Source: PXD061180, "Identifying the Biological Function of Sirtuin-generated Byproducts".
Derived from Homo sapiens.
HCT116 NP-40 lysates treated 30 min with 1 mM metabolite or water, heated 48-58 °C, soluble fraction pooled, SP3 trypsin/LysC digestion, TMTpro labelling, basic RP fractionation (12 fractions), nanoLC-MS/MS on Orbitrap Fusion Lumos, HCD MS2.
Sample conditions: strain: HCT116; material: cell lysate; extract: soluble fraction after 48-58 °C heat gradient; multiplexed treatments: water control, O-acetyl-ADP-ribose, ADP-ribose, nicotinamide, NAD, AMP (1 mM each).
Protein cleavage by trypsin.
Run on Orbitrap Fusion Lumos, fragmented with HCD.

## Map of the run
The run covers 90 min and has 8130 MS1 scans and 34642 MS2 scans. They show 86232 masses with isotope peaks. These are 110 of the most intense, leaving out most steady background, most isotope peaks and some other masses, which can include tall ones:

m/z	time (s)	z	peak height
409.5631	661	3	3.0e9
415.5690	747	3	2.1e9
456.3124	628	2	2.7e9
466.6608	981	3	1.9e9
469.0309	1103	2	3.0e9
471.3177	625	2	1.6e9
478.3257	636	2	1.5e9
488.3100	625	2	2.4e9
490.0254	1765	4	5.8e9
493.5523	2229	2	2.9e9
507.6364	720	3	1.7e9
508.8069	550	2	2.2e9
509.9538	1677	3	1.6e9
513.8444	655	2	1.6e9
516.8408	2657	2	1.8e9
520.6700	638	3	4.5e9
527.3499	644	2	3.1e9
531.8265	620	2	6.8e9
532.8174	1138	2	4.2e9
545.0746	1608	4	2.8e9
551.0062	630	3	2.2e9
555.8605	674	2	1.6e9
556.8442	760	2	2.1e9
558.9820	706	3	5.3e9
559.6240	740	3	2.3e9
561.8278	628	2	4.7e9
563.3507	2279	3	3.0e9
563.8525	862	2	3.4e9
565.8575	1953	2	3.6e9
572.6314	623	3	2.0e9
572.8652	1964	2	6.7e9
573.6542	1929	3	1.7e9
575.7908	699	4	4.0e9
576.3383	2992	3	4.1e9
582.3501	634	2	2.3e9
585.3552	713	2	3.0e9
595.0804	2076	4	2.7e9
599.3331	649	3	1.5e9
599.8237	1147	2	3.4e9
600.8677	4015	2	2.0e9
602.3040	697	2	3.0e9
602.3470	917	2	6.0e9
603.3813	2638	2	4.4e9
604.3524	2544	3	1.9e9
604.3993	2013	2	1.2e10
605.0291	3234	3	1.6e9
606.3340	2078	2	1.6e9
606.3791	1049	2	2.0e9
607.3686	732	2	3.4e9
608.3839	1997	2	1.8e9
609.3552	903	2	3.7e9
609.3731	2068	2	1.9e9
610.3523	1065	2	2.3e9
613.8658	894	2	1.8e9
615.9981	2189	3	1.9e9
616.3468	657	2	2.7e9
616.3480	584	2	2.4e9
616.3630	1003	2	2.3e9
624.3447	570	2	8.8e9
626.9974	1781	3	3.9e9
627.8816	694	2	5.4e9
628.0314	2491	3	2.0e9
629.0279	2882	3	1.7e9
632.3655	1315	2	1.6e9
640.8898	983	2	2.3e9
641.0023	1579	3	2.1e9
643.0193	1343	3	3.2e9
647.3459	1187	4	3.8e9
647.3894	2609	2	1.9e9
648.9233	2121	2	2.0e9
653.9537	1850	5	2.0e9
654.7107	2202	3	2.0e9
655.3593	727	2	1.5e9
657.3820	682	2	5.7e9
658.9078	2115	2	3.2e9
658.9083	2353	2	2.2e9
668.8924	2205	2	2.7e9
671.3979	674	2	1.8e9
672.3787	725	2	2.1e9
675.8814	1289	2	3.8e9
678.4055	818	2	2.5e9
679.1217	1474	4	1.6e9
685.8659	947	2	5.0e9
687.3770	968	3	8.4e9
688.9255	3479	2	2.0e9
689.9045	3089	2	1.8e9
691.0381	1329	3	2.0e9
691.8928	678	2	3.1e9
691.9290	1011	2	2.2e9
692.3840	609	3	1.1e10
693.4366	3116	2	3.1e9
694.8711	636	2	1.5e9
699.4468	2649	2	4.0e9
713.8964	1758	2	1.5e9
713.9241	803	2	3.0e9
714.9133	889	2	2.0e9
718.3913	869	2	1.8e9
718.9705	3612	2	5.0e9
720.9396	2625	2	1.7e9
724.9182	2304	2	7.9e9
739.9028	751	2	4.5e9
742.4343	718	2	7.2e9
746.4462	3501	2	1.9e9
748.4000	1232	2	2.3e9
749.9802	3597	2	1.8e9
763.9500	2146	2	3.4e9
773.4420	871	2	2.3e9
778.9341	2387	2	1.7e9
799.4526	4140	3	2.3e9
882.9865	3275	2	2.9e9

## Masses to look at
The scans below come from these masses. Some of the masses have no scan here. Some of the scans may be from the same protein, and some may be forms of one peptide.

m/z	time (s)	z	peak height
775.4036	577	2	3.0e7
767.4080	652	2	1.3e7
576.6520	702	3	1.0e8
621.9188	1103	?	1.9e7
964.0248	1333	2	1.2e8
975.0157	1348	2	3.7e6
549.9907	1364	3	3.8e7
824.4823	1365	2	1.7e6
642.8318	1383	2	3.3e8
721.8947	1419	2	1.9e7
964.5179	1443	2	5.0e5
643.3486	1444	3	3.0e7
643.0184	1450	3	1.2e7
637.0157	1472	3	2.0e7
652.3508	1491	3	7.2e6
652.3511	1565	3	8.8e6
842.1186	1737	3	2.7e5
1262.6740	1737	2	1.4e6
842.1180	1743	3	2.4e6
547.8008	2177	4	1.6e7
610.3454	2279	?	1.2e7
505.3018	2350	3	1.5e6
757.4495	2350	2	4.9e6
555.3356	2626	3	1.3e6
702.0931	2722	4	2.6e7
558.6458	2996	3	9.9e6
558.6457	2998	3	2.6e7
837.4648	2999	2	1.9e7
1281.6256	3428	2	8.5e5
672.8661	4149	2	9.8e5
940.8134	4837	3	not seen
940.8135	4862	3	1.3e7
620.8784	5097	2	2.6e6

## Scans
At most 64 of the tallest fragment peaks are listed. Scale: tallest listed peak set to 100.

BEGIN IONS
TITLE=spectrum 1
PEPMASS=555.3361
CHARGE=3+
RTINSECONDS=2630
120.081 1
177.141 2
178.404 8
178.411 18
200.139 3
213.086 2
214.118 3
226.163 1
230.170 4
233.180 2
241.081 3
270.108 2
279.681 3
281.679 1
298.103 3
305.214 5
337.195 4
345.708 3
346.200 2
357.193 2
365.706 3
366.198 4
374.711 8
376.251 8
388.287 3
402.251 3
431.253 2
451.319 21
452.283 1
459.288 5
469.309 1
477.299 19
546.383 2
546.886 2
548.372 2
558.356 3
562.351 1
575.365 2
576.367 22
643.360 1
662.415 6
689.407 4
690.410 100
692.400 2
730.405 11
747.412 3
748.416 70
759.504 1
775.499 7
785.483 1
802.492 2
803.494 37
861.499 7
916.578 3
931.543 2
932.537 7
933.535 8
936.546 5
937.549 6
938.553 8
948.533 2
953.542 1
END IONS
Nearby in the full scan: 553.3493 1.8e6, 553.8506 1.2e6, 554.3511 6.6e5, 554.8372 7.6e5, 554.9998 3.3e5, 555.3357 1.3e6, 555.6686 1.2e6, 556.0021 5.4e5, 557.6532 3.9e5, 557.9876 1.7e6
Sequence: (+304.21)-ATVNLLGEE(-18.01)K(+304.21)
Posterior probability: 70%
Also possible: (+304.21)-ATVNLLGE(-18.01)EK(+304.21) 20%
Annotated peaks, assuming the first: 213.086 int(EE(-18.01)-CO) | 214.118 int(VN) | 226.163 y1 2+ | 241.081 int(EE(-18.01)) | 281.679 y2 2+ | 298.103 int(GEE(-18.01)) | 305.214 cleaved tag | 337.195 y3-H2O 2+ | 346.200 y3 2+ | 365.706 y4-H2O 2+ | 366.198 y4-NH3 2+ | 374.711 y4 2+ | 376.251 b1 | 431.253 y5 2+ | 451.319 y1 | 459.288 b2-H2O | 477.299 b2 | 548.372 a3 | 558.356 b3-H2O | 562.351 y2 | 576.367 b3 | 662.415 a4 | 690.410 b4 | 730.405 y4-H2O | 748.416 y4 | 775.499 a5 | 785.483 b5-H2O | 803.494 b5 | 861.499 y5 | 916.578 b6

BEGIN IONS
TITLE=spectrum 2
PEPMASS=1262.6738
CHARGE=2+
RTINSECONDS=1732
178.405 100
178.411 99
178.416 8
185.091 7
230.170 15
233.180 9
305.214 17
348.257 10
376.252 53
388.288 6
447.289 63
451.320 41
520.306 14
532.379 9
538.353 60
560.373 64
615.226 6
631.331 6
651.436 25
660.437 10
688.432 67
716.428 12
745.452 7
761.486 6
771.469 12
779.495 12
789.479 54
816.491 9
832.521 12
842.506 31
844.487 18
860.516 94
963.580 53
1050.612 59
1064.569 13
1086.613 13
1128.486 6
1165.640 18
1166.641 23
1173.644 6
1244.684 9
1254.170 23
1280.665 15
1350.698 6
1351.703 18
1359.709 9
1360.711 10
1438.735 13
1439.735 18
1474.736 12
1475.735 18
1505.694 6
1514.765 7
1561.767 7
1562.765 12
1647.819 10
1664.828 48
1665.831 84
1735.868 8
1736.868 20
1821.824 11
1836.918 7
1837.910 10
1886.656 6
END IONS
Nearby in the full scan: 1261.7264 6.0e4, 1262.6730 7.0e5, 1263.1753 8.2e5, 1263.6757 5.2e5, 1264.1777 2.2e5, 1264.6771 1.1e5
Sequence: (+304.21)-AALQTAPESADDSPSQLSK(+304.21)
Posterior probability: 99%
Also possible: nothing close
Annotated peaks: 185.091 int(SP) | 305.214 cleaved tag | 348.257 a1 | 376.252 b1 | 447.289 b2 | 451.320 y1 | 532.379 a3 | 538.353 y2 | 560.373 b3 | 615.226 int(PESADD) | 651.436 y3 | 660.437 a4 | 688.432 b4 | 761.486 y4-H2O | 771.469 b5-H2O | 779.495 y4 | 789.479 b5 | 832.521 a6 | 842.506 b6-H2O | 860.516 b6 | 963.580 y6 | 1050.612 y7 | 1086.613 b8 | 1165.640 y8 | 1166.641 y8 isotope | 1173.644 b9 | 1244.684 b10 | 1254.170 prec-NH3 2+ | 1280.665 y9 | 1351.703 y10 | 1359.709 b11 | 1360.711 b11 isotope | 1438.735 y11 | 1439.735 y11 isotope | 1474.736 b12 | 1475.735 b12 isotope | 1561.767 b13 | 1562.765 b13 isotope | 1664.828 y13 | 1665.831 y13 isotope | 1735.868 y14 | 1836.918 y15 | 1837.910 y15 isotope

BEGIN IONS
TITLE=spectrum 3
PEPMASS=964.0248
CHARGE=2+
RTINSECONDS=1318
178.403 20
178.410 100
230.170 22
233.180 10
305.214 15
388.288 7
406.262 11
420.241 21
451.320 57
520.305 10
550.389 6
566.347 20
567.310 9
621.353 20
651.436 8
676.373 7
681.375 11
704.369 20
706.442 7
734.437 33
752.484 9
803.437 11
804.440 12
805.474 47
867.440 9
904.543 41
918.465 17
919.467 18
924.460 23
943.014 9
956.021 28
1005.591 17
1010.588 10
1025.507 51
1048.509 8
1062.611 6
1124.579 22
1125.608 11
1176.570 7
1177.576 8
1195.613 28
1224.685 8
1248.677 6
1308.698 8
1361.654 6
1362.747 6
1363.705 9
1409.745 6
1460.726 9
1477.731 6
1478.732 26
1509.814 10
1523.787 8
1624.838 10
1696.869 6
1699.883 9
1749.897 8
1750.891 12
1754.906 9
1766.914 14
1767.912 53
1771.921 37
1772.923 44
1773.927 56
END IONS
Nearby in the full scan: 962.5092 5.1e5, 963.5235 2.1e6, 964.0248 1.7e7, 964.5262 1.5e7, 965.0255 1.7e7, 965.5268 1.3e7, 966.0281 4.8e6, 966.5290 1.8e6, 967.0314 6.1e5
Sequence: (+304.21)-DFHVDEQTTVK(+304.21)
Posterior probability: 90%
Also possible: nothing close
Annotated peaks: 305.214 cleaved tag | 420.241 b1 | 451.320 y1 | 550.389 y2 | 567.310 b2 | 651.436 y3 | 676.373 a3 | 704.369 b3 | 752.484 y4 | 803.437 b4 | 918.465 b5 | 919.467 b5 isotope

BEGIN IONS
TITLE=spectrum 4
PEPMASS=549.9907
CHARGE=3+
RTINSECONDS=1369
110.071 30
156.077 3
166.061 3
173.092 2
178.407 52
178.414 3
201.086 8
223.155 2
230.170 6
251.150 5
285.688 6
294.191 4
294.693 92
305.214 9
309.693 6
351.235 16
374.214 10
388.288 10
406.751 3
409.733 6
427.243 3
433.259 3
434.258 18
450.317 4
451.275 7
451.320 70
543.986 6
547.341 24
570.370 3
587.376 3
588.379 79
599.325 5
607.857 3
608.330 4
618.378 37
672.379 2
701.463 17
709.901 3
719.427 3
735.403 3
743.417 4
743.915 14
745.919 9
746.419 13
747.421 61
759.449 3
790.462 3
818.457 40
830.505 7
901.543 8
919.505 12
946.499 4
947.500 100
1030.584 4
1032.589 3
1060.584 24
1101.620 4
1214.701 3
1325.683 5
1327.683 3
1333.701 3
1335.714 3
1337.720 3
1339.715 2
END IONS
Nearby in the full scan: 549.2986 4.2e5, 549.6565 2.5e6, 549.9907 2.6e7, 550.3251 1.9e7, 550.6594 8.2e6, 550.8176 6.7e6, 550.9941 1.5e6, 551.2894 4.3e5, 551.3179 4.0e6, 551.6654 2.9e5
Sequence: (+304.21)-ELAEAEIHK(+304.21)
Posterior probability: 99%
Also possible: nothing close
Annotated peaks: 110.071 imm(H) | 173.092 int(AE-CO) | 201.086 int(AE) | 223.155 int(IH-CO) | 251.150 int(IH) | 294.693 y2 2+ | 305.214 cleaved tag | 351.235 y3 2+ | 406.751 y4-H2O 2+ | 434.258 b1 | 451.275 y5 2+ | 451.320 y1 | 543.986 prec-H2O 3+ | 547.341 b2 | 570.370 y2-H2O | 588.379 y2 | 599.325 b8 2+ | 607.857 y8 2+ | 618.378 b3 | 701.463 y3 | 719.427 a4 | 747.421 b4 | 790.462 a5 | 818.457 b5 | 830.505 y4 | 901.543 y5 | 919.505 a6 | 947.500 b6 | 1030.584 y6 | 1032.589 a7 | 1060.584 b7 | 1101.620 y7 | 1214.701 y8

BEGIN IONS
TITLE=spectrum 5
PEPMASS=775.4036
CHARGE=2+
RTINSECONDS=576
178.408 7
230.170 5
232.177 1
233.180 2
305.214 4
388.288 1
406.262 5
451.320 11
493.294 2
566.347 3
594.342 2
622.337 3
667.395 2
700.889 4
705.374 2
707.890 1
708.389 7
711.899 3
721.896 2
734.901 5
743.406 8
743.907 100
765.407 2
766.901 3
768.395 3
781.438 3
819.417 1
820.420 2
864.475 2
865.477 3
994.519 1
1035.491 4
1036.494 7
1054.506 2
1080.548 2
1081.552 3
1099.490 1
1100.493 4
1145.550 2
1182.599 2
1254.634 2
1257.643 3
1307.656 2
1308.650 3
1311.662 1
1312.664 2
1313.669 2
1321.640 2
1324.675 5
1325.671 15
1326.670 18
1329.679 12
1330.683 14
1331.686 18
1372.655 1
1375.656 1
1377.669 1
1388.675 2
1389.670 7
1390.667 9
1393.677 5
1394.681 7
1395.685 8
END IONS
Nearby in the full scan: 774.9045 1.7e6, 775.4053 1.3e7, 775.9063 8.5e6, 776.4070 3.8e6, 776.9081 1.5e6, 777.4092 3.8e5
Sequence: (+304.21)-TSEM(+15.99)NTDK(+304.21)
Posterior probability: 90%
Also possible: nothing close
Annotated peaks: 305.214 cleaved tag | 406.262 b1 | 451.320 y1 | 493.294 b2 | 566.347 y2 | 594.342 a3 | 622.337 b3 | 667.395 y3 | 705.374 b4-CH4SO | 743.406 prec-CH4SO 2+ | 781.438 y4 | 819.417 b5-CH4SO | 864.475 y5-CH4SO | 1035.491 b7-CH4SO | 1080.548 y7-CH4SO | 1099.490 b7

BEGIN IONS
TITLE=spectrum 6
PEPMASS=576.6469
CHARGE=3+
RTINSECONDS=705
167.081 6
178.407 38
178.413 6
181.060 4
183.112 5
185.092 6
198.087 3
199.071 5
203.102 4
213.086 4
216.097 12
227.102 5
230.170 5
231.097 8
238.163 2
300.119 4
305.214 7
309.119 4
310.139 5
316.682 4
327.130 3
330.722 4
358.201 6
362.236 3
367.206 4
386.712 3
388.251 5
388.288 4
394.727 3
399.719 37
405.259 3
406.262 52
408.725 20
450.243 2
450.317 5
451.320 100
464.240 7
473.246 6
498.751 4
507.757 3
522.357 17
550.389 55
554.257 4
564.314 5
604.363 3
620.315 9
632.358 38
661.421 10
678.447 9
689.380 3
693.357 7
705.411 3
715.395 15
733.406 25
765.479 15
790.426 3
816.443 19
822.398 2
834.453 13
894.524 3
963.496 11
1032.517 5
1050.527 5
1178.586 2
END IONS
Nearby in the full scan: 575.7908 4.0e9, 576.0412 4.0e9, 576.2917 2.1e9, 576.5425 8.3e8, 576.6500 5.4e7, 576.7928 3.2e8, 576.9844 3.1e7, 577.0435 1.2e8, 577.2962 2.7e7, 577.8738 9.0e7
Sequence: (+304.21)-C(+57.02)VEENNGVAK(+304.21)
Posterior probability: 90%
Also possible: nothing close
Annotated peaks: 305.214 cleaved tag | 451.320 y1 | 522.357 y2 | 564.314 b2 | 661.421 y4-NH3 | 678.447 y4 | 693.357 b3 | 822.398 b4

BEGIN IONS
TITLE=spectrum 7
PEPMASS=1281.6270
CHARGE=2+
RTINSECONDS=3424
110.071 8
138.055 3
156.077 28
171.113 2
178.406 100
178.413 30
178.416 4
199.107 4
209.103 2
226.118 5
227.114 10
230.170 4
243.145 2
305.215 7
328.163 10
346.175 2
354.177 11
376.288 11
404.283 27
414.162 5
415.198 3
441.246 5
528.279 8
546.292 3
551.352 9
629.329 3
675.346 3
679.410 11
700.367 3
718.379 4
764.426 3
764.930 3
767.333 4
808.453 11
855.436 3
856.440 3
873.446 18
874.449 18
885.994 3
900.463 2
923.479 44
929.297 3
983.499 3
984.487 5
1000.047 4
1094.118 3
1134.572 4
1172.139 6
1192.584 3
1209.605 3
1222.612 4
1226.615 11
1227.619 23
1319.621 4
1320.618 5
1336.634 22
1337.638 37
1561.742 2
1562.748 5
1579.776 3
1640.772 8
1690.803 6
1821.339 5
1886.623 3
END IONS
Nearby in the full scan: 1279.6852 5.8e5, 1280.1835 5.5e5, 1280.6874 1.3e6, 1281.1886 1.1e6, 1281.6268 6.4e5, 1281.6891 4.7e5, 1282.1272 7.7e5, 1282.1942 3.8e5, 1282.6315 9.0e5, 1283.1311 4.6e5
Sequence: unidentified

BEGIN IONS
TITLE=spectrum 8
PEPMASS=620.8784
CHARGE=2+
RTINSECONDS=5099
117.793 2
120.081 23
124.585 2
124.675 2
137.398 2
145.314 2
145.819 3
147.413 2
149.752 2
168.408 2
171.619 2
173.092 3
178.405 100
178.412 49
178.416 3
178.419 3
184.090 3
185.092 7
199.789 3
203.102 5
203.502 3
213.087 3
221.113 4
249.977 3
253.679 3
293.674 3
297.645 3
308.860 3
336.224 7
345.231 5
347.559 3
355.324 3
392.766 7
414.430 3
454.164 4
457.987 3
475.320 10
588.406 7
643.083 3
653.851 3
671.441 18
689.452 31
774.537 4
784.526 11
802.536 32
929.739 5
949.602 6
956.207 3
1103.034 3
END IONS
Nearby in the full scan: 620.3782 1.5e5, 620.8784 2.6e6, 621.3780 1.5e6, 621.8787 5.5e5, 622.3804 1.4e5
Sequence: (+304.21)-GLLTLFATT
Posterior probability: 90%
Also possible: nothing close
Annotated peaks: 120.081 imm(F) | 203.102 y2-H2O | 221.113 y2 | 475.320 b2 | 588.406 b3 | 671.441 b4-H2O | 689.452 b4 | 774.537 a5 | 784.526 b5-H2O | 802.536 b5 | 949.602 b6

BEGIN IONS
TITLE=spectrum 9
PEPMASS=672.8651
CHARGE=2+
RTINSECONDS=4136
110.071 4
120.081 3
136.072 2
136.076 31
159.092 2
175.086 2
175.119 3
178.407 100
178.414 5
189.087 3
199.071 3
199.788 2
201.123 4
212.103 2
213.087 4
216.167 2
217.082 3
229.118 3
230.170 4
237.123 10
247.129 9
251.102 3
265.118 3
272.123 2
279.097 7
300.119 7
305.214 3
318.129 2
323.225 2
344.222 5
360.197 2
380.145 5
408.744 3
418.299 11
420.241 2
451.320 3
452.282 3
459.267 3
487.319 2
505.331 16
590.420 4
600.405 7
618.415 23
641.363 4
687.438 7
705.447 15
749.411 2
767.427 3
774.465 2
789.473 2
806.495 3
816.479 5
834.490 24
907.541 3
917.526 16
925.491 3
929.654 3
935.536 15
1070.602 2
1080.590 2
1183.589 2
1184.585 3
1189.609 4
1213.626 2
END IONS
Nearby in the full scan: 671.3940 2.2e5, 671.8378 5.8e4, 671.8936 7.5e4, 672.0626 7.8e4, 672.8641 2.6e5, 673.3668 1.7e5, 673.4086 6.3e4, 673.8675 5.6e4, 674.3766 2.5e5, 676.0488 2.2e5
Sequence: (+304.21)-LSISETYDL
Posterior probability: 99%
Also possible: nothing close
Annotated peaks: 136.076 imm(Y) | 189.087 int(SE-CO) | 199.071 int(SE-H2O) | 201.123 int(SI) | 217.082 int(SE) | 229.118 y2-H2O | 237.123 int(TY-CO) | 247.129 y2 | 251.102 int(YD-CO) | 265.118 int(TY) | 279.097 int(YD) | 300.119 int(SET-H2O) | 305.214 cleaved tag | 318.129 int(SET) | 380.145 int(TYD) | 418.299 b1 | 487.319 b2-H2O | 505.331 b2 | 590.420 a3 | 600.405 b3-H2O | 618.415 b3 | 687.438 b4-H2O | 705.447 b4 | 806.495 a5 | 816.479 b5-H2O | 834.490 b5 | 907.541 a6 | 917.526 b6-H2O | 935.536 b6 | 1080.590 b7-H2O | 1213.626 b8

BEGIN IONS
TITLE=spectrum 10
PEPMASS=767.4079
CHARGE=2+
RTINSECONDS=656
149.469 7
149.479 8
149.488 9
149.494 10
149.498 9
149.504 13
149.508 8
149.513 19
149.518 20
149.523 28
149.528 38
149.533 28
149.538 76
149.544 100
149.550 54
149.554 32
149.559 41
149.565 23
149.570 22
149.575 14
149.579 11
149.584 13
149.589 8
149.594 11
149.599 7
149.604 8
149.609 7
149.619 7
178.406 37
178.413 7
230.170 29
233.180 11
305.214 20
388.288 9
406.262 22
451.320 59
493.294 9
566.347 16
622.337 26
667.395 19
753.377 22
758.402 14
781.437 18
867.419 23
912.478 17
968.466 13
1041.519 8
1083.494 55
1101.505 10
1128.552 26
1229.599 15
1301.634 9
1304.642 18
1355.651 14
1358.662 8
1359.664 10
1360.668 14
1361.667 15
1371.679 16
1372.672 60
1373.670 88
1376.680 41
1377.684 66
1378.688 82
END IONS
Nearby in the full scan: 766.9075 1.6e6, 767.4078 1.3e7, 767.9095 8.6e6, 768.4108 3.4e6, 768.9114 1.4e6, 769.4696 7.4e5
Relative to scan 5, this peptide measures about 15.99 Da lighter. Recurring here: scan 5's b1, b2, b3, y1, y2, y3 and y4. Shifted by that mass: that scan's b7 to 1083.494.
Sequence: (+304.21)-TSEMNTDK(+304.21)
Posterior probability: 99%
Also possible: nothing close
Annotated peaks: 305.214 cleaved tag | 406.262 b1 | 451.320 y1 | 493.294 b2 | 566.347 y2 | 622.337 b3 | 667.395 y3 | 753.377 b4 | 758.402 prec-H2O 2+ | 781.437 y4 | 867.419 b5 | 912.478 y5 | 968.466 b6 | 1041.519 y6 | 1083.494 b7 | 1128.552 y7

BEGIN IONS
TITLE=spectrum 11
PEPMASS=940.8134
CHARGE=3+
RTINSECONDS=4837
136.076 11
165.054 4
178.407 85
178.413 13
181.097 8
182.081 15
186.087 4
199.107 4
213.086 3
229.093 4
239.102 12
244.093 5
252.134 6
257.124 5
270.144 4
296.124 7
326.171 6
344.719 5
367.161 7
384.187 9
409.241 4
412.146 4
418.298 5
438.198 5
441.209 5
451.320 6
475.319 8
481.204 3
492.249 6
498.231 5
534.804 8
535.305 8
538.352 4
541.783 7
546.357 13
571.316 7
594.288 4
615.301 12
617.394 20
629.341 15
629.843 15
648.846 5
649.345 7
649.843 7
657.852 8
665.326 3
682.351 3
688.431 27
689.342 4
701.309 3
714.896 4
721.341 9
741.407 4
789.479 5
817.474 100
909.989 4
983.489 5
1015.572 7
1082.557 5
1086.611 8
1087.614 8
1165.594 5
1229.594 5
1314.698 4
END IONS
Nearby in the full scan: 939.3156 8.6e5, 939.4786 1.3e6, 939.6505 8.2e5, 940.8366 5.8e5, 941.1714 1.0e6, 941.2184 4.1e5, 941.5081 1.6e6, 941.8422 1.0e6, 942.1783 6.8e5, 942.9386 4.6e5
Sequence: (+304.21)-GLAAAEPTANGGLALASIEDQGAAAGGY
Posterior probability: 90%
Also possible: nothing close
Annotated peaks: 136.076 imm(Y) | 182.081 y1 | 186.087 int(AGG) | 229.093 int(NGG) | 239.102 y2 | 252.134 int(PTA-H2O) | 257.124 int(QGA) | 270.144 int(PTA) | 296.124 y3 | 367.161 y4 | 384.187 int(PTAN) | 438.198 y5 | 441.209 int(PTANG) | 475.319 b2 | 498.231 int(PTANGG) | 546.357 b3 | 617.394 b4 | 688.431 b5 | 789.479 a6 | 817.474 b6 | 1015.572 b8 | 1086.611 b9 | 1087.614 b9 isotope | 1314.698 b12

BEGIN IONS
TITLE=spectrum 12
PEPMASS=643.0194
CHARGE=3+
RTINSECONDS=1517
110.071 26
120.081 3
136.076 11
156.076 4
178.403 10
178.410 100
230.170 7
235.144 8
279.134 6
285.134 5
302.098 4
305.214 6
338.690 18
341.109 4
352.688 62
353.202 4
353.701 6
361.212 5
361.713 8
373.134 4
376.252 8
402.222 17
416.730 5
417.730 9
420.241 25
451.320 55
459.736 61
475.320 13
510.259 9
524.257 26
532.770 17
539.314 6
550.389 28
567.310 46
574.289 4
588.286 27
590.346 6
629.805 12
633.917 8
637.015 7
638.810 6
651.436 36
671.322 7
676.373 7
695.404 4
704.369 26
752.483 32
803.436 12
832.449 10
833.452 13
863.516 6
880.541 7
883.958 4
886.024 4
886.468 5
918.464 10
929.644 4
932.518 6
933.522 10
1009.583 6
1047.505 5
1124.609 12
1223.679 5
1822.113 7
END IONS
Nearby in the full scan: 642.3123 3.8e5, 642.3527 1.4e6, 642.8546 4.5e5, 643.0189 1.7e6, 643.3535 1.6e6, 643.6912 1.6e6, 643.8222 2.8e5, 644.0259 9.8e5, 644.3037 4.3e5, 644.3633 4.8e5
The same neutral mass as scan 3, at another charge, but 3 min later. Shared peaks include that scan's b2, b3, b4, b5, y1, y2, y3 and y4.
Sequence: (+304.21)-DFHVDEQTTVK(+304.21)
Posterior probability: 99%
Also possible: nothing close
Annotated peaks: 110.071 imm(H) | 120.081 imm(F) | 285.134 int(FH) | 305.214 cleaved tag | 352.688 b3 2+ | 373.134 int(DEQ) | 402.222 b4 2+ | 420.241 b1 | 451.320 y1 | 459.736 b5 2+ | 524.257 b6 2+ | 539.314 a2 | 550.389 y2 | 567.310 b2 | 588.286 b7 2+ | 629.805 b8-H2O 2+ | 637.015 prec-H2O 3+ | 638.810 b8 2+ | 651.436 y3 | 676.373 a3 | 704.369 b3 | 752.483 y4 | 803.436 b4 | 863.516 y5-NH3 | 880.541 y5 | 918.464 b5 | 1009.583 y6 | 1047.505 b6 | 1124.609 y7 | 1223.679 y8

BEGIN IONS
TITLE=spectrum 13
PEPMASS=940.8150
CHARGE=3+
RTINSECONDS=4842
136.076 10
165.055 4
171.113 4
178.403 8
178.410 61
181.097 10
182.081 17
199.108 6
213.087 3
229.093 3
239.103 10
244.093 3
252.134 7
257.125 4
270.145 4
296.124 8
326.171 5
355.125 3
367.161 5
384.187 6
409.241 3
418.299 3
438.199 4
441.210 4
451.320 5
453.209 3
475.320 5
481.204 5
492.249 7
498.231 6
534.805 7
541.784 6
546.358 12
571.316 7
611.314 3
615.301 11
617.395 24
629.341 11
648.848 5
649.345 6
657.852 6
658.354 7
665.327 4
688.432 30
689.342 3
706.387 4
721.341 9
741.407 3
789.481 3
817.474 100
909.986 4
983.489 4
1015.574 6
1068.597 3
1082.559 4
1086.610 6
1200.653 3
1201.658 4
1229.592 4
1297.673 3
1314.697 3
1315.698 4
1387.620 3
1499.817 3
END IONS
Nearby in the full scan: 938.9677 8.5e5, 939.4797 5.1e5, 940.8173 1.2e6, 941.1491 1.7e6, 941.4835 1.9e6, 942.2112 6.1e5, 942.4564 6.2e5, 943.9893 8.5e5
Same precursor as scan 11 and at about the same time. Recurring here: that scan's b8, b9, b12, y1, y2, y3, y4 and y5.
Sequence: (+304.21)-GLAAAEPTANGGLALASIEDQGAAAGGY
Posterior probability: 99%
Also possible: nothing close
Annotated peaks: 136.076 imm(Y) | 171.113 int(GL) | 181.097 int(PT-H2O) | 182.081 y1 | 199.108 int(PT) | 229.093 int(NGG) | 239.103 y2 | 244.093 int(DQ) | 252.134 int(PTA-H2O) | 257.125 int(QGA) | 270.145 int(PTA) | 296.124 y3 | 367.161 y4 | 384.187 int(PTAN) | 438.199 y5 | 441.210 int(PTANG) | 475.320 b2 | 498.231 int(PTANGG) | 546.358 b3 | 617.395 b4 | 688.432 b5 | 789.481 a6 | 817.474 b6 | 1015.574 b8 | 1068.597 b9-H2O | 1086.610 b9 | 1200.653 b10 | 1201.658 b10 isotope | 1297.673 b12-NH3 | 1314.697 b12 | 1315.698 b12 isotope

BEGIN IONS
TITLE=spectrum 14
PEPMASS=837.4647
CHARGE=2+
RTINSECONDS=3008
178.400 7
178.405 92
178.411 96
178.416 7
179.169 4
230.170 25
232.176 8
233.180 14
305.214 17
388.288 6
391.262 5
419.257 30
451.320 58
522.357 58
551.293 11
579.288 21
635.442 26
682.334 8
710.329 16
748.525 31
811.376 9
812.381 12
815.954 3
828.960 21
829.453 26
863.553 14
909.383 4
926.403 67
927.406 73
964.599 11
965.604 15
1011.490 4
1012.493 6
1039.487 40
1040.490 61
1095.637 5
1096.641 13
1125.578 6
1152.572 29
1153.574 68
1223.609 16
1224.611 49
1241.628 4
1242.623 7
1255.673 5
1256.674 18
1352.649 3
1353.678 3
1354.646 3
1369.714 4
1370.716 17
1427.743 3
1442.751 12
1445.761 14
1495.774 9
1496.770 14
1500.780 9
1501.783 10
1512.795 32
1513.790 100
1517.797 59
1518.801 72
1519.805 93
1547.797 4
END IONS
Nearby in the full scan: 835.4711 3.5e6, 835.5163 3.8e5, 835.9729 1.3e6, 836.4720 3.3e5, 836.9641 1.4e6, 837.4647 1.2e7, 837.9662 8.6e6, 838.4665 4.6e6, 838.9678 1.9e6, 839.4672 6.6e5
Sequence: (+304.21)-NC(+57.02)MTDLLAK(+304.21)
Posterior probability: 99%
Also possible: nothing close
Annotated peaks: 305.214 cleaved tag | 391.262 a1 | 419.257 b1 | 451.320 y1 | 522.357 y2 | 551.293 a2 | 579.288 b2 | 635.442 y3 | 682.334 a3 | 710.329 b3 | 748.525 y4 | 811.376 b4 | 863.553 y5 | 909.383 b5-NH3 | 926.403 b5 | 927.406 b5 isotope | 964.599 y6 | 1011.490 a6 | 1039.487 b6 | 1095.637 y7 | 1152.572 b7 | 1223.609 b8 | 1255.673 y8

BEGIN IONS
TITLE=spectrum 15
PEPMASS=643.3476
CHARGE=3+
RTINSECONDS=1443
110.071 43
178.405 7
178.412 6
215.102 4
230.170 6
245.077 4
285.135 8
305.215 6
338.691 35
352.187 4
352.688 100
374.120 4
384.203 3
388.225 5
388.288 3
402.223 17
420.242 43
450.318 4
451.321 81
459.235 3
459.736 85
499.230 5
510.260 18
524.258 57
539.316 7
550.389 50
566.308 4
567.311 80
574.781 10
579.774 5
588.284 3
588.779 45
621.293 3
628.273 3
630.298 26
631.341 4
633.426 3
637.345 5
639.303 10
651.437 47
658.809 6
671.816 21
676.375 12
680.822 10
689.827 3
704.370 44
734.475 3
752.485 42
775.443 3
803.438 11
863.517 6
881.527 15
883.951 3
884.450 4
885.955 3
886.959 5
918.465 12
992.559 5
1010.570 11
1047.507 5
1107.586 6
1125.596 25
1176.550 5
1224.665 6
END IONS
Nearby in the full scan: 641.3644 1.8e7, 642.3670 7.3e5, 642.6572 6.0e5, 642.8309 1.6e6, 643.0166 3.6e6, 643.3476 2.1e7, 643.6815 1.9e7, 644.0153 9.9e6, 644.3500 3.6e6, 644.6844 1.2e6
Compared with scan 12, the neutral mass is about 0.98 Da heavier. Recurring here: scan 12's b5, b5 2+, b6, b6 2+, y1, y2, y3 and y4. Shifted by that mass, divided by the ion's charge: that scan's b7 2+ to 588.779, b8 2+ to 639.303, y5 to 881.527, y6 to 1010.570, y7 to 1125.596.
Sequence: (+304.21)-DFHVDEQ(+0.98)TTVK(+304.21)
Posterior probability: 99%
Also possible: nothing close
Annotated peaks: 110.071 imm(H) | 215.102 int(VD) | 245.077 int(DE) | 285.135 int(FH) | 305.215 cleaved tag | 352.688 b3 2+ | 374.120 int(DEQ(+0.98)) | 384.203 int(FHV) | 402.223 b4 2+ | 420.242 b1 | 451.321 y1 | 459.736 b5 2+ | 499.230 int(FHVD) | 524.258 b6 2+ | 539.316 a2 | 550.389 y2 | 567.311 b2 | 579.774 b7-H2O 2+ | 588.779 b7 2+ | 630.298 b8-H2O 2+ | 633.426 y3-H2O | 637.345 prec-H2O 3+ | 639.303 b8 2+ | 651.437 y3 | 676.375 a3 | 680.822 b9-H2O 2+ | 689.827 b9 2+ | 704.370 b3 | 734.475 y4-H2O | 752.485 y4 | 775.443 a4 | 803.438 b4 | 863.517 y5-H2O | 881.527 y5 | 918.465 b5 | 992.559 y6-H2O | 1010.570 y6 | 1047.507 b6 | 1107.586 y7-H2O | 1125.596 y7 | 1176.550 b7 | 1224.665 y8

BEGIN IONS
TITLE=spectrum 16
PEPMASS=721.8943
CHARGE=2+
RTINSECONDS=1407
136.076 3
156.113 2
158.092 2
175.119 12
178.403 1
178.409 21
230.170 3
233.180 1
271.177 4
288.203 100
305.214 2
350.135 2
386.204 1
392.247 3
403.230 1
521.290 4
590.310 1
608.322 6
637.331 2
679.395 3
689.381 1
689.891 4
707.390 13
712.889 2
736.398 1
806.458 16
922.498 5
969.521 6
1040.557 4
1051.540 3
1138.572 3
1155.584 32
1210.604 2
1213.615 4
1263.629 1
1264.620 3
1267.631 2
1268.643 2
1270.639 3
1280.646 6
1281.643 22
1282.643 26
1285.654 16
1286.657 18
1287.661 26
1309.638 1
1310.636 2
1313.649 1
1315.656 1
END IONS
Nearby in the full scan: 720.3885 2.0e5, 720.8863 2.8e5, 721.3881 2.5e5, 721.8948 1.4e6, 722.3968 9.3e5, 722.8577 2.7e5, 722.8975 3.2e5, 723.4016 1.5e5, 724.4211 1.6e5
Sequence: (+304.21)-SESVVYADIR
Posterior probability: 99%
Also possible: nothing close
Annotated peaks: 136.076 imm(Y) | 158.092 y1-NH3 | 175.119 y1 | 271.177 y2-NH3 | 288.203 y2 | 305.214 cleaved tag | 350.135 int(YAD) | 386.204 y3-NH3 | 392.247 b1 | 403.230 y3 | 521.290 b2 | 590.310 b3-H2O | 608.322 b3 | 637.331 y5 | 679.395 a4 | 689.381 b4-H2O | 707.390 b4 | 712.889 prec-H2O 2+ | 736.398 y6 | 806.458 b5 | 922.498 y8 | 969.521 b6 | 1040.557 b7 | 1051.540 y9 | 1155.584 b8

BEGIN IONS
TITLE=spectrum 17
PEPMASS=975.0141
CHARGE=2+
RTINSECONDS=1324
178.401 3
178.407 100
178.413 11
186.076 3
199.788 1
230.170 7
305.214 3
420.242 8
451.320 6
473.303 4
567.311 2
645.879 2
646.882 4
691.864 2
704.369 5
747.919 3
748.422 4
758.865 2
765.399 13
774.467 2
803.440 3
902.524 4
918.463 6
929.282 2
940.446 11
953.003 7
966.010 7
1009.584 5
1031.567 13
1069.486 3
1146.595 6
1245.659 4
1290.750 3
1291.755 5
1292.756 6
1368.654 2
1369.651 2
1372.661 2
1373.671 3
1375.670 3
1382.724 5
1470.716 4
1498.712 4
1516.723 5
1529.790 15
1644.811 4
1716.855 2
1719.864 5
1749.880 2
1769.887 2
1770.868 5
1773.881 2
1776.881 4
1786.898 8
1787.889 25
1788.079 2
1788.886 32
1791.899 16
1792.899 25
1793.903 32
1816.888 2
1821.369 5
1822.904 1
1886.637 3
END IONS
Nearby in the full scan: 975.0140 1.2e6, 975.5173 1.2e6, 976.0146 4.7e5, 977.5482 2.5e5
Against scan 12, this peptide measures about 21.98 Da heavier. The peaks in common include scan 12's b1, b2, b3, b4, b5 and y1. Shifted by that mass: that scan's b6 to 1069.486, y6 to 1031.567, y7 to 1146.595, y8 to 1245.659.
Sequence: (+304.21)-DFHVDEQTTVK(+304.21) + a sodium ion in place of a proton (+21.982 Da) (site open)
Posterior probability: 90%
Also possible: nothing close
Annotated peaks: 305.214 cleaved tag | 420.242 b1 | 451.320 y1 | 567.311 b2 | 691.864 y9 2+ | 704.369 b3 | 765.399 y10 2+ | 803.440 b4 | 918.463 b5 | 966.010 prec-H2O 2+ | 1031.567 y6 | 1069.486 b6 | 1146.595 y7 | 1245.659 y8 | 1382.724 y9 | 1470.716 a10 | 1498.712 b10 | 1529.790 y10

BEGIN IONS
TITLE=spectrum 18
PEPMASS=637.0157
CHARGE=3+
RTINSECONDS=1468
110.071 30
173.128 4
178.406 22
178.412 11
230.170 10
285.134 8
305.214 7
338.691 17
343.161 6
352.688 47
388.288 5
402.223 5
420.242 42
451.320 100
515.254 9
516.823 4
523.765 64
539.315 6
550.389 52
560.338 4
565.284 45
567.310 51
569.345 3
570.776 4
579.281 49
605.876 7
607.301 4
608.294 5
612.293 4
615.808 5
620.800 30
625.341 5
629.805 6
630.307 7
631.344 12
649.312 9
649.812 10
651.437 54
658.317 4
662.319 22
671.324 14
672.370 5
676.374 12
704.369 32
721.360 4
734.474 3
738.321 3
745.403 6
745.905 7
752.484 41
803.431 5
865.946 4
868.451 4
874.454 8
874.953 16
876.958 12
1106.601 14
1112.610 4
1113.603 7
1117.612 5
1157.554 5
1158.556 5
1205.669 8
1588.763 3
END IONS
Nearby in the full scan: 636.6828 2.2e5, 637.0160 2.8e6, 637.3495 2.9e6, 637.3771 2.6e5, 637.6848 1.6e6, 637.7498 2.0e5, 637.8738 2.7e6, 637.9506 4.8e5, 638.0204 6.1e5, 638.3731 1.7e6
Compared with scan 3, the neutral mass is about 18.01 Da lighter. The peaks in common include that scan's b1, b2, b3, b4, y1, y2, y3 and y4.
Sequence: (+304.21)-DFHVD(-18.01)EQTTVK(+304.21)
Posterior probability: 50%
Also possible: (+304.21)-DFHVDE(-18.01)QTTVK(+304.21) 35%
Annotated peaks, assuming the first: 110.071 imm(H) | 285.134 int(FH) | 305.214 cleaved tag | 352.688 b3 2+ | 402.223 b4 2+ | 420.242 b1 | 451.320 y1 | 515.254 b6 2+ | 539.315 a2 | 550.389 y2 | 567.310 b2 | 579.281 b7 2+ | 620.800 b8-H2O 2+ | 629.805 b8 2+ | 630.307 b8 2+ isotope | 631.344 prec-NH3 3+ | 651.437 y3 | 671.324 b9-H2O 2+ | 676.374 a3 | 704.369 b3 | 734.474 y4-H2O | 745.403 y10 2+ | 745.905 y10 2+ isotope | 752.484 y4 | 803.431 b4 | 1106.601 y7 | 1157.554 b7 | 1158.556 b7 isotope | 1205.669 y8

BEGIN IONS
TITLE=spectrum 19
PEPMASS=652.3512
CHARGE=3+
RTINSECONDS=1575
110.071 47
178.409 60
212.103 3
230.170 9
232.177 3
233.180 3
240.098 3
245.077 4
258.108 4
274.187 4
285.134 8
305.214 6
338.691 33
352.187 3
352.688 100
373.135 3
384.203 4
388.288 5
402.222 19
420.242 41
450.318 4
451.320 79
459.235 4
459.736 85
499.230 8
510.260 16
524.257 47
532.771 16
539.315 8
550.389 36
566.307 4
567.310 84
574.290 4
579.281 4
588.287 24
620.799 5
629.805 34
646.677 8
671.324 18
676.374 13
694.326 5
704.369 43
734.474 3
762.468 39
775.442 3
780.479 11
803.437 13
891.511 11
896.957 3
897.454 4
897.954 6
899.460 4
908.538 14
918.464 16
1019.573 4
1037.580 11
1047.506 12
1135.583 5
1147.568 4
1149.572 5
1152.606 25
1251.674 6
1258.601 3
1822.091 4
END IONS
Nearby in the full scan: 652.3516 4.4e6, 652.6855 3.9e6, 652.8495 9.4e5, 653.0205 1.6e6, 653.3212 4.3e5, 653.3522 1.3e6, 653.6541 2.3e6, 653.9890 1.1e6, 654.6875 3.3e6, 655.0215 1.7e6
Relative to scan 12, the neutral mass is about 28.00 Da heavier. The peaks in common include that scan's b4 2+, b5, b5 2+, b6, b6 2+, b7 2+, y1 and y2. Moved by the same mass: that scan's y4 to 780.479, y5 to 908.538, y6 to 1037.580, y7 to 1152.606, y8 to 1251.674.
Sequence: (+304.21)-DFHVDEQTT(+27.99)VK(+304.21)
Posterior probability: 75%
Also possible: (+304.21)-DFHVDEQT(+27.99)TVK(+304.21) 15%
Annotated peaks, assuming the first: 110.071 imm(H) | 240.098 int(EQ-H2O) | 245.077 int(DE) | 258.108 int(EQ) | 285.134 int(FH) | 305.214 cleaved tag | 352.688 b3 2+ | 373.135 int(DEQ) | 384.203 int(FHV) | 402.222 b4 2+ | 420.242 b1 | 451.320 y1 | 459.736 b5 2+ | 499.230 int(FHVD) | 524.257 b6 2+ | 539.315 a2 | 550.389 y2 | 567.310 b2 | 579.281 b7-H2O 2+ | 588.287 b7 2+ | 629.805 b8-H2O 2+ | 646.677 prec-NH3 3+ | 676.374 a3 | 694.326 b9-H2O 2+ | 704.369 b3 | 762.468 y4-H2O | 775.442 a4 | 780.479 y4 | 803.437 b4 | 891.511 y5-NH3 | 908.538 y5 | 918.464 b5 | 1019.573 y6-H2O | 1037.580 y6 | 1047.506 b6 | 1135.583 y7-NH3 | 1152.606 y7 | 1251.674 y8 | 1258.601 b8-H2O

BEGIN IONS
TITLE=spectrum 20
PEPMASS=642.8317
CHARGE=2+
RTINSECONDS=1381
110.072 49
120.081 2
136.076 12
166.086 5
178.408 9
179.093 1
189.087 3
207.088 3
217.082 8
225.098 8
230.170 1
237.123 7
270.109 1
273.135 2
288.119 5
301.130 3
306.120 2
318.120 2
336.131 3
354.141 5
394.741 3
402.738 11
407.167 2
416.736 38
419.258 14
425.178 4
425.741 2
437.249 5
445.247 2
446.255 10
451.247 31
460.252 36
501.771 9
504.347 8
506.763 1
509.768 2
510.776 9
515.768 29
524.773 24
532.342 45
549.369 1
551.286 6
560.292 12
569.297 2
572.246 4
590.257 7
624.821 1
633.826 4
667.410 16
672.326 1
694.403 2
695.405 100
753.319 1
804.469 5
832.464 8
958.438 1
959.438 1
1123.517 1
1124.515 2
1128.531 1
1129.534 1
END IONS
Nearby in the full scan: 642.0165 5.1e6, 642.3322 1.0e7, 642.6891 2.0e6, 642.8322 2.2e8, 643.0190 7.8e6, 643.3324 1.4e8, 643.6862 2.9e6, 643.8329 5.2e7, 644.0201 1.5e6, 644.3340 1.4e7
Sequence: (+304.21)-NLYHSEAF
Posterior probability: 99%
Also possible: nothing close
Annotated peaks: 110.072 imm(H) | 120.081 imm(F) | 136.076 imm(Y) | 166.086 y1 | 189.087 int(SE-CO) | 207.088 int(HS-H2O) | 217.082 int(SE) | 225.098 int(HS) | 237.123 y2 | 270.109 int(SEA-H2O) | 273.135 int(YH-CO) | 288.119 int(SEA) | 301.130 int(YH) | 336.131 int(HSE-H2O) | 354.141 int(HSE) | 416.736 b4 2+ | 419.258 b1 | 425.178 int(HSEA) | 451.247 b5-H2O 2+ | 460.252 b5 2+ | 504.347 a2 | 515.768 b6-H2O 2+ | 524.773 b6 2+ | 532.342 b2 | 551.286 b7-H2O 2+ | 560.292 b7 2+ | 572.246 y5-H2O | 590.257 y5 | 633.826 prec-H2O 2+ | 667.410 a3 | 695.405 b3 | 753.319 y6 | 804.469 a4 | 832.464 b4

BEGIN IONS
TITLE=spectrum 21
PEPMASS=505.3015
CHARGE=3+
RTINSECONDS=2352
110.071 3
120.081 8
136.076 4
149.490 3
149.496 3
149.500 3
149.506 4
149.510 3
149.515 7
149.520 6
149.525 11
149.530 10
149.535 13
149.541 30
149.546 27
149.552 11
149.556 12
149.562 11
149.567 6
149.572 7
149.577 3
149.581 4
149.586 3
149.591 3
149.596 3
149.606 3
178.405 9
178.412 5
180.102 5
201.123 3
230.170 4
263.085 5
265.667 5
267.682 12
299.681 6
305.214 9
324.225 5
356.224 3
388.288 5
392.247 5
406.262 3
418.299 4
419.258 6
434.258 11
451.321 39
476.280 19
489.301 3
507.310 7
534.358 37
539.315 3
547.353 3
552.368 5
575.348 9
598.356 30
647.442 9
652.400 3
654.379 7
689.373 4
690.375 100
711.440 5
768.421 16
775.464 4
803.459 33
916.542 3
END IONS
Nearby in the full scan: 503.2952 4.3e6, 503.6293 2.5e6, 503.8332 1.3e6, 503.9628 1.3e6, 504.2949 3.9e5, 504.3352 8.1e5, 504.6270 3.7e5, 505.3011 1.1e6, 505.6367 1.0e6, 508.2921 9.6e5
Sequence: (+304.21)-NGVDLLM(+15.99)K(+304.21)
Posterior probability: 99%
Also possible: nothing close
Annotated peaks: 267.682 y2-CH4SO 2+ | 299.681 y2 2+ | 305.214 cleaved tag | 324.225 y3-CH4SO 2+ | 356.224 y3 2+ | 419.258 b1 | 451.321 y1 | 476.280 b2 | 534.358 y2-CH4SO | 539.315 y7-H2O 2+ | 547.353 a3 | 575.348 b3 | 598.356 y2 | 647.442 y3-CH4SO | 690.375 b4 | 711.440 y3 | 775.464 a5 | 803.459 b5 | 916.542 b6

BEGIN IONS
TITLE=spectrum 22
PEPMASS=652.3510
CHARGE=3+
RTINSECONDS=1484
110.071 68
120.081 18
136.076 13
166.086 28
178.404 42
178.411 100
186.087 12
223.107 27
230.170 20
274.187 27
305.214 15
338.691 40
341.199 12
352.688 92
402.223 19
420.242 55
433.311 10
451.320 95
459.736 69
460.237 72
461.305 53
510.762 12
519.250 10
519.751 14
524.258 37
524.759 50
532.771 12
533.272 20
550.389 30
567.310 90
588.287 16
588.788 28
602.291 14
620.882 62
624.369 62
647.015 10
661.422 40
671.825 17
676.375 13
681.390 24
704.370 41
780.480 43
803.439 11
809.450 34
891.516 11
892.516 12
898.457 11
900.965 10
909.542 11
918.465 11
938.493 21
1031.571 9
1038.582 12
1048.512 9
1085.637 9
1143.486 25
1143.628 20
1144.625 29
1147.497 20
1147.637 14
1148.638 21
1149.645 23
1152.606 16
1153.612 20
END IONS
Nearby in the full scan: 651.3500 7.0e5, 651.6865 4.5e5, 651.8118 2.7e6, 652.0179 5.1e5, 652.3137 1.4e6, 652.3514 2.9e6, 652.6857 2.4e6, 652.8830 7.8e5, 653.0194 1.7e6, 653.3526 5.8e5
Sequence: (+304.21)-DFHVDEQTT(+27.99)VK(+304.21)
Posterior probability: 50%
Also possible: (+304.21)-DFHVDEQT(+27.99)TVK(+304.21) 40%
Annotated peaks, assuming the first: 110.071 imm(H) | 120.081 imm(F) | 305.214 cleaved tag | 352.688 b3 2+ | 402.223 b4 2+ | 420.242 b1 | 433.311 y1-H2O | 451.320 y1 | 459.736 b5 2+ | 460.237 b5 2+ isotope | 524.258 b6 2+ | 550.389 y2 | 567.310 b2 | 588.287 b7 2+ | 661.422 y3-H2O | 676.375 a3 | 704.370 b3 | 780.480 y4 | 803.439 b4 | 891.516 y5-NH3 | 892.516 y5-NH3 isotope | 918.465 b5 | 1152.606 y7 | 1153.612 y7 isotope

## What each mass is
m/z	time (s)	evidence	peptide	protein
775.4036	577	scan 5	(+304.21)-TSEM(+15.99)NTDK(+304.21)	NMD3
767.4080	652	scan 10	(+304.21)-TSEMNTDK(+304.21)	NMD3
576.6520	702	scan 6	(+304.21)-C(+57.02)VEENNGVAK(+304.21)	SLC1A5
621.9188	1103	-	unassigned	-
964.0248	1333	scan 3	(+304.21)-DFHVDEQTTVK(+304.21)	SERPINA1 of Bos taurus, a contaminant
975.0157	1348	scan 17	(+304.21)-DFHVDEQTTVK(+304.21) with a sodium ion in place of a proton (+21.982 Da) (unlocalised)	SERPINA1 of Bos taurus, a contaminant
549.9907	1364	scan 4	(+304.21)-ELAEAEIHK(+304.21)	SERPINA1 of Bos taurus, a contaminant
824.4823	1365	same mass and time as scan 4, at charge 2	(+304.21)-ELAEAEIHK(+304.21)	SERPINA1 of Bos taurus, a contaminant
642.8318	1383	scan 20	(+304.21)-NLYHSEAF	SERPINA1 of Bos taurus, a contaminant
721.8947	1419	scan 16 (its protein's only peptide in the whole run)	(+304.21)-SESVVYADIR	MPZL1 (rests on one peptide)
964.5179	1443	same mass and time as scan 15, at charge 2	(+304.21)-DFHVDEQ(+0.98)TTVK(+304.21)	SERPINA1 of Bos taurus, a contaminant
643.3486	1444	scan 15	(+304.21)-DFHVDEQ(+0.98)TTVK(+304.21)	SERPINA1 of Bos taurus, a contaminant
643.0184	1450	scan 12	(+304.21)-DFHVDEQTTVK(+304.21)	SERPINA1 of Bos taurus, a contaminant
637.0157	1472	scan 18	(+304.21)-DFHVD(-18.01)EQTTVK(+304.21) (site uncertain)	SERPINA1 of Bos taurus, a contaminant
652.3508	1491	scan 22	(+304.21)-DFHVDEQTT(+27.99)VK(+304.21) (site uncertain)	SERPINA1 of Bos taurus, a contaminant
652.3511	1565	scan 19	(+304.21)-DFHVDEQTT(+27.99)VK(+304.21) (site uncertain)	SERPINA1 of Bos taurus, a contaminant
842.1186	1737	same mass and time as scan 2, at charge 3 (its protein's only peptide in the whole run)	(+304.21)-AALQTAPESADDSPSQLSK(+304.21)	FOXO3 (rests on one peptide)
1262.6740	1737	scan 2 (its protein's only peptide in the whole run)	(+304.21)-AALQTAPESADDSPSQLSK(+304.21)	FOXO3 (rests on one peptide)
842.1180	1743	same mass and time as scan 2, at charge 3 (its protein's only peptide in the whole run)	(+304.21)-AALQTAPESADDSPSQLSK(+304.21)	FOXO3 (rests on one peptide)
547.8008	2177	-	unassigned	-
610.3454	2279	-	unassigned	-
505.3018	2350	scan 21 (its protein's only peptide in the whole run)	(+304.21)-NGVDLLM(+15.99)K(+304.21)	ARPC5L (or a close relative) (rests on one peptide)
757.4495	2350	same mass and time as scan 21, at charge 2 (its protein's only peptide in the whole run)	(+304.21)-NGVDLLM(+15.99)K(+304.21)	ARPC5L (or a close relative) (rests on one peptide)
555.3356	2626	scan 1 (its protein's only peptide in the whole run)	(+304.21)-ATVNLLGEE(-18.01)K(+304.21) (site uncertain)	REEP5 (rests on one peptide)
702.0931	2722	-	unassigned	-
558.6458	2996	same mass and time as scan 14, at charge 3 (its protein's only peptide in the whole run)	(+304.21)-NC(+57.02)MTDLLAK(+304.21)	REEP5 (rests on one peptide)
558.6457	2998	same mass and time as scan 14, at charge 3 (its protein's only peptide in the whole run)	(+304.21)-NC(+57.02)MTDLLAK(+304.21)	REEP5 (rests on one peptide)
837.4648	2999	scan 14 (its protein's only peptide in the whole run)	(+304.21)-NC(+57.02)MTDLLAK(+304.21)	REEP5 (rests on one peptide)
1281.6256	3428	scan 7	unassigned	-
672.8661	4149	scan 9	(+304.21)-LSISETYDL	SERPINA1 of Bos taurus, a contaminant
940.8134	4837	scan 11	(+304.21)-GLAAAEPTANGGLALASIEDQGAAAGGY	SLC1A5
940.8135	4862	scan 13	(+304.21)-GLAAAEPTANGGLALASIEDQGAAAGGY	SLC1A5
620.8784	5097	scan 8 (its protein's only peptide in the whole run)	(+304.21)-GLLTLFATT	DPM1 (rests on one peptide)

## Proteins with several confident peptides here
- Scans 1 and 14: 2 peptides of Receptor expression-enhancing protein 5 (REEP5, Q00765). These scans cover residues 17-25 and 177-186 of its 189 residues.
- Scans 3, 4, 9, 12, 15, 17, 18, 19, 20 and 22: 4 peptides of Alpha-1-antiproteinase (SERPINA1, P34955, Bos taurus), a common contaminant. These scans cover residues 108-116, 158-165, 229-239 and 313-321 of its 416 residues.
- Scans 6, 11 and 13: 2 peptides of Neutral amino acid transporter B(0) (SLC1A5, Q15758). These scans cover residues 11-38 and 363-372 of its 541 residues.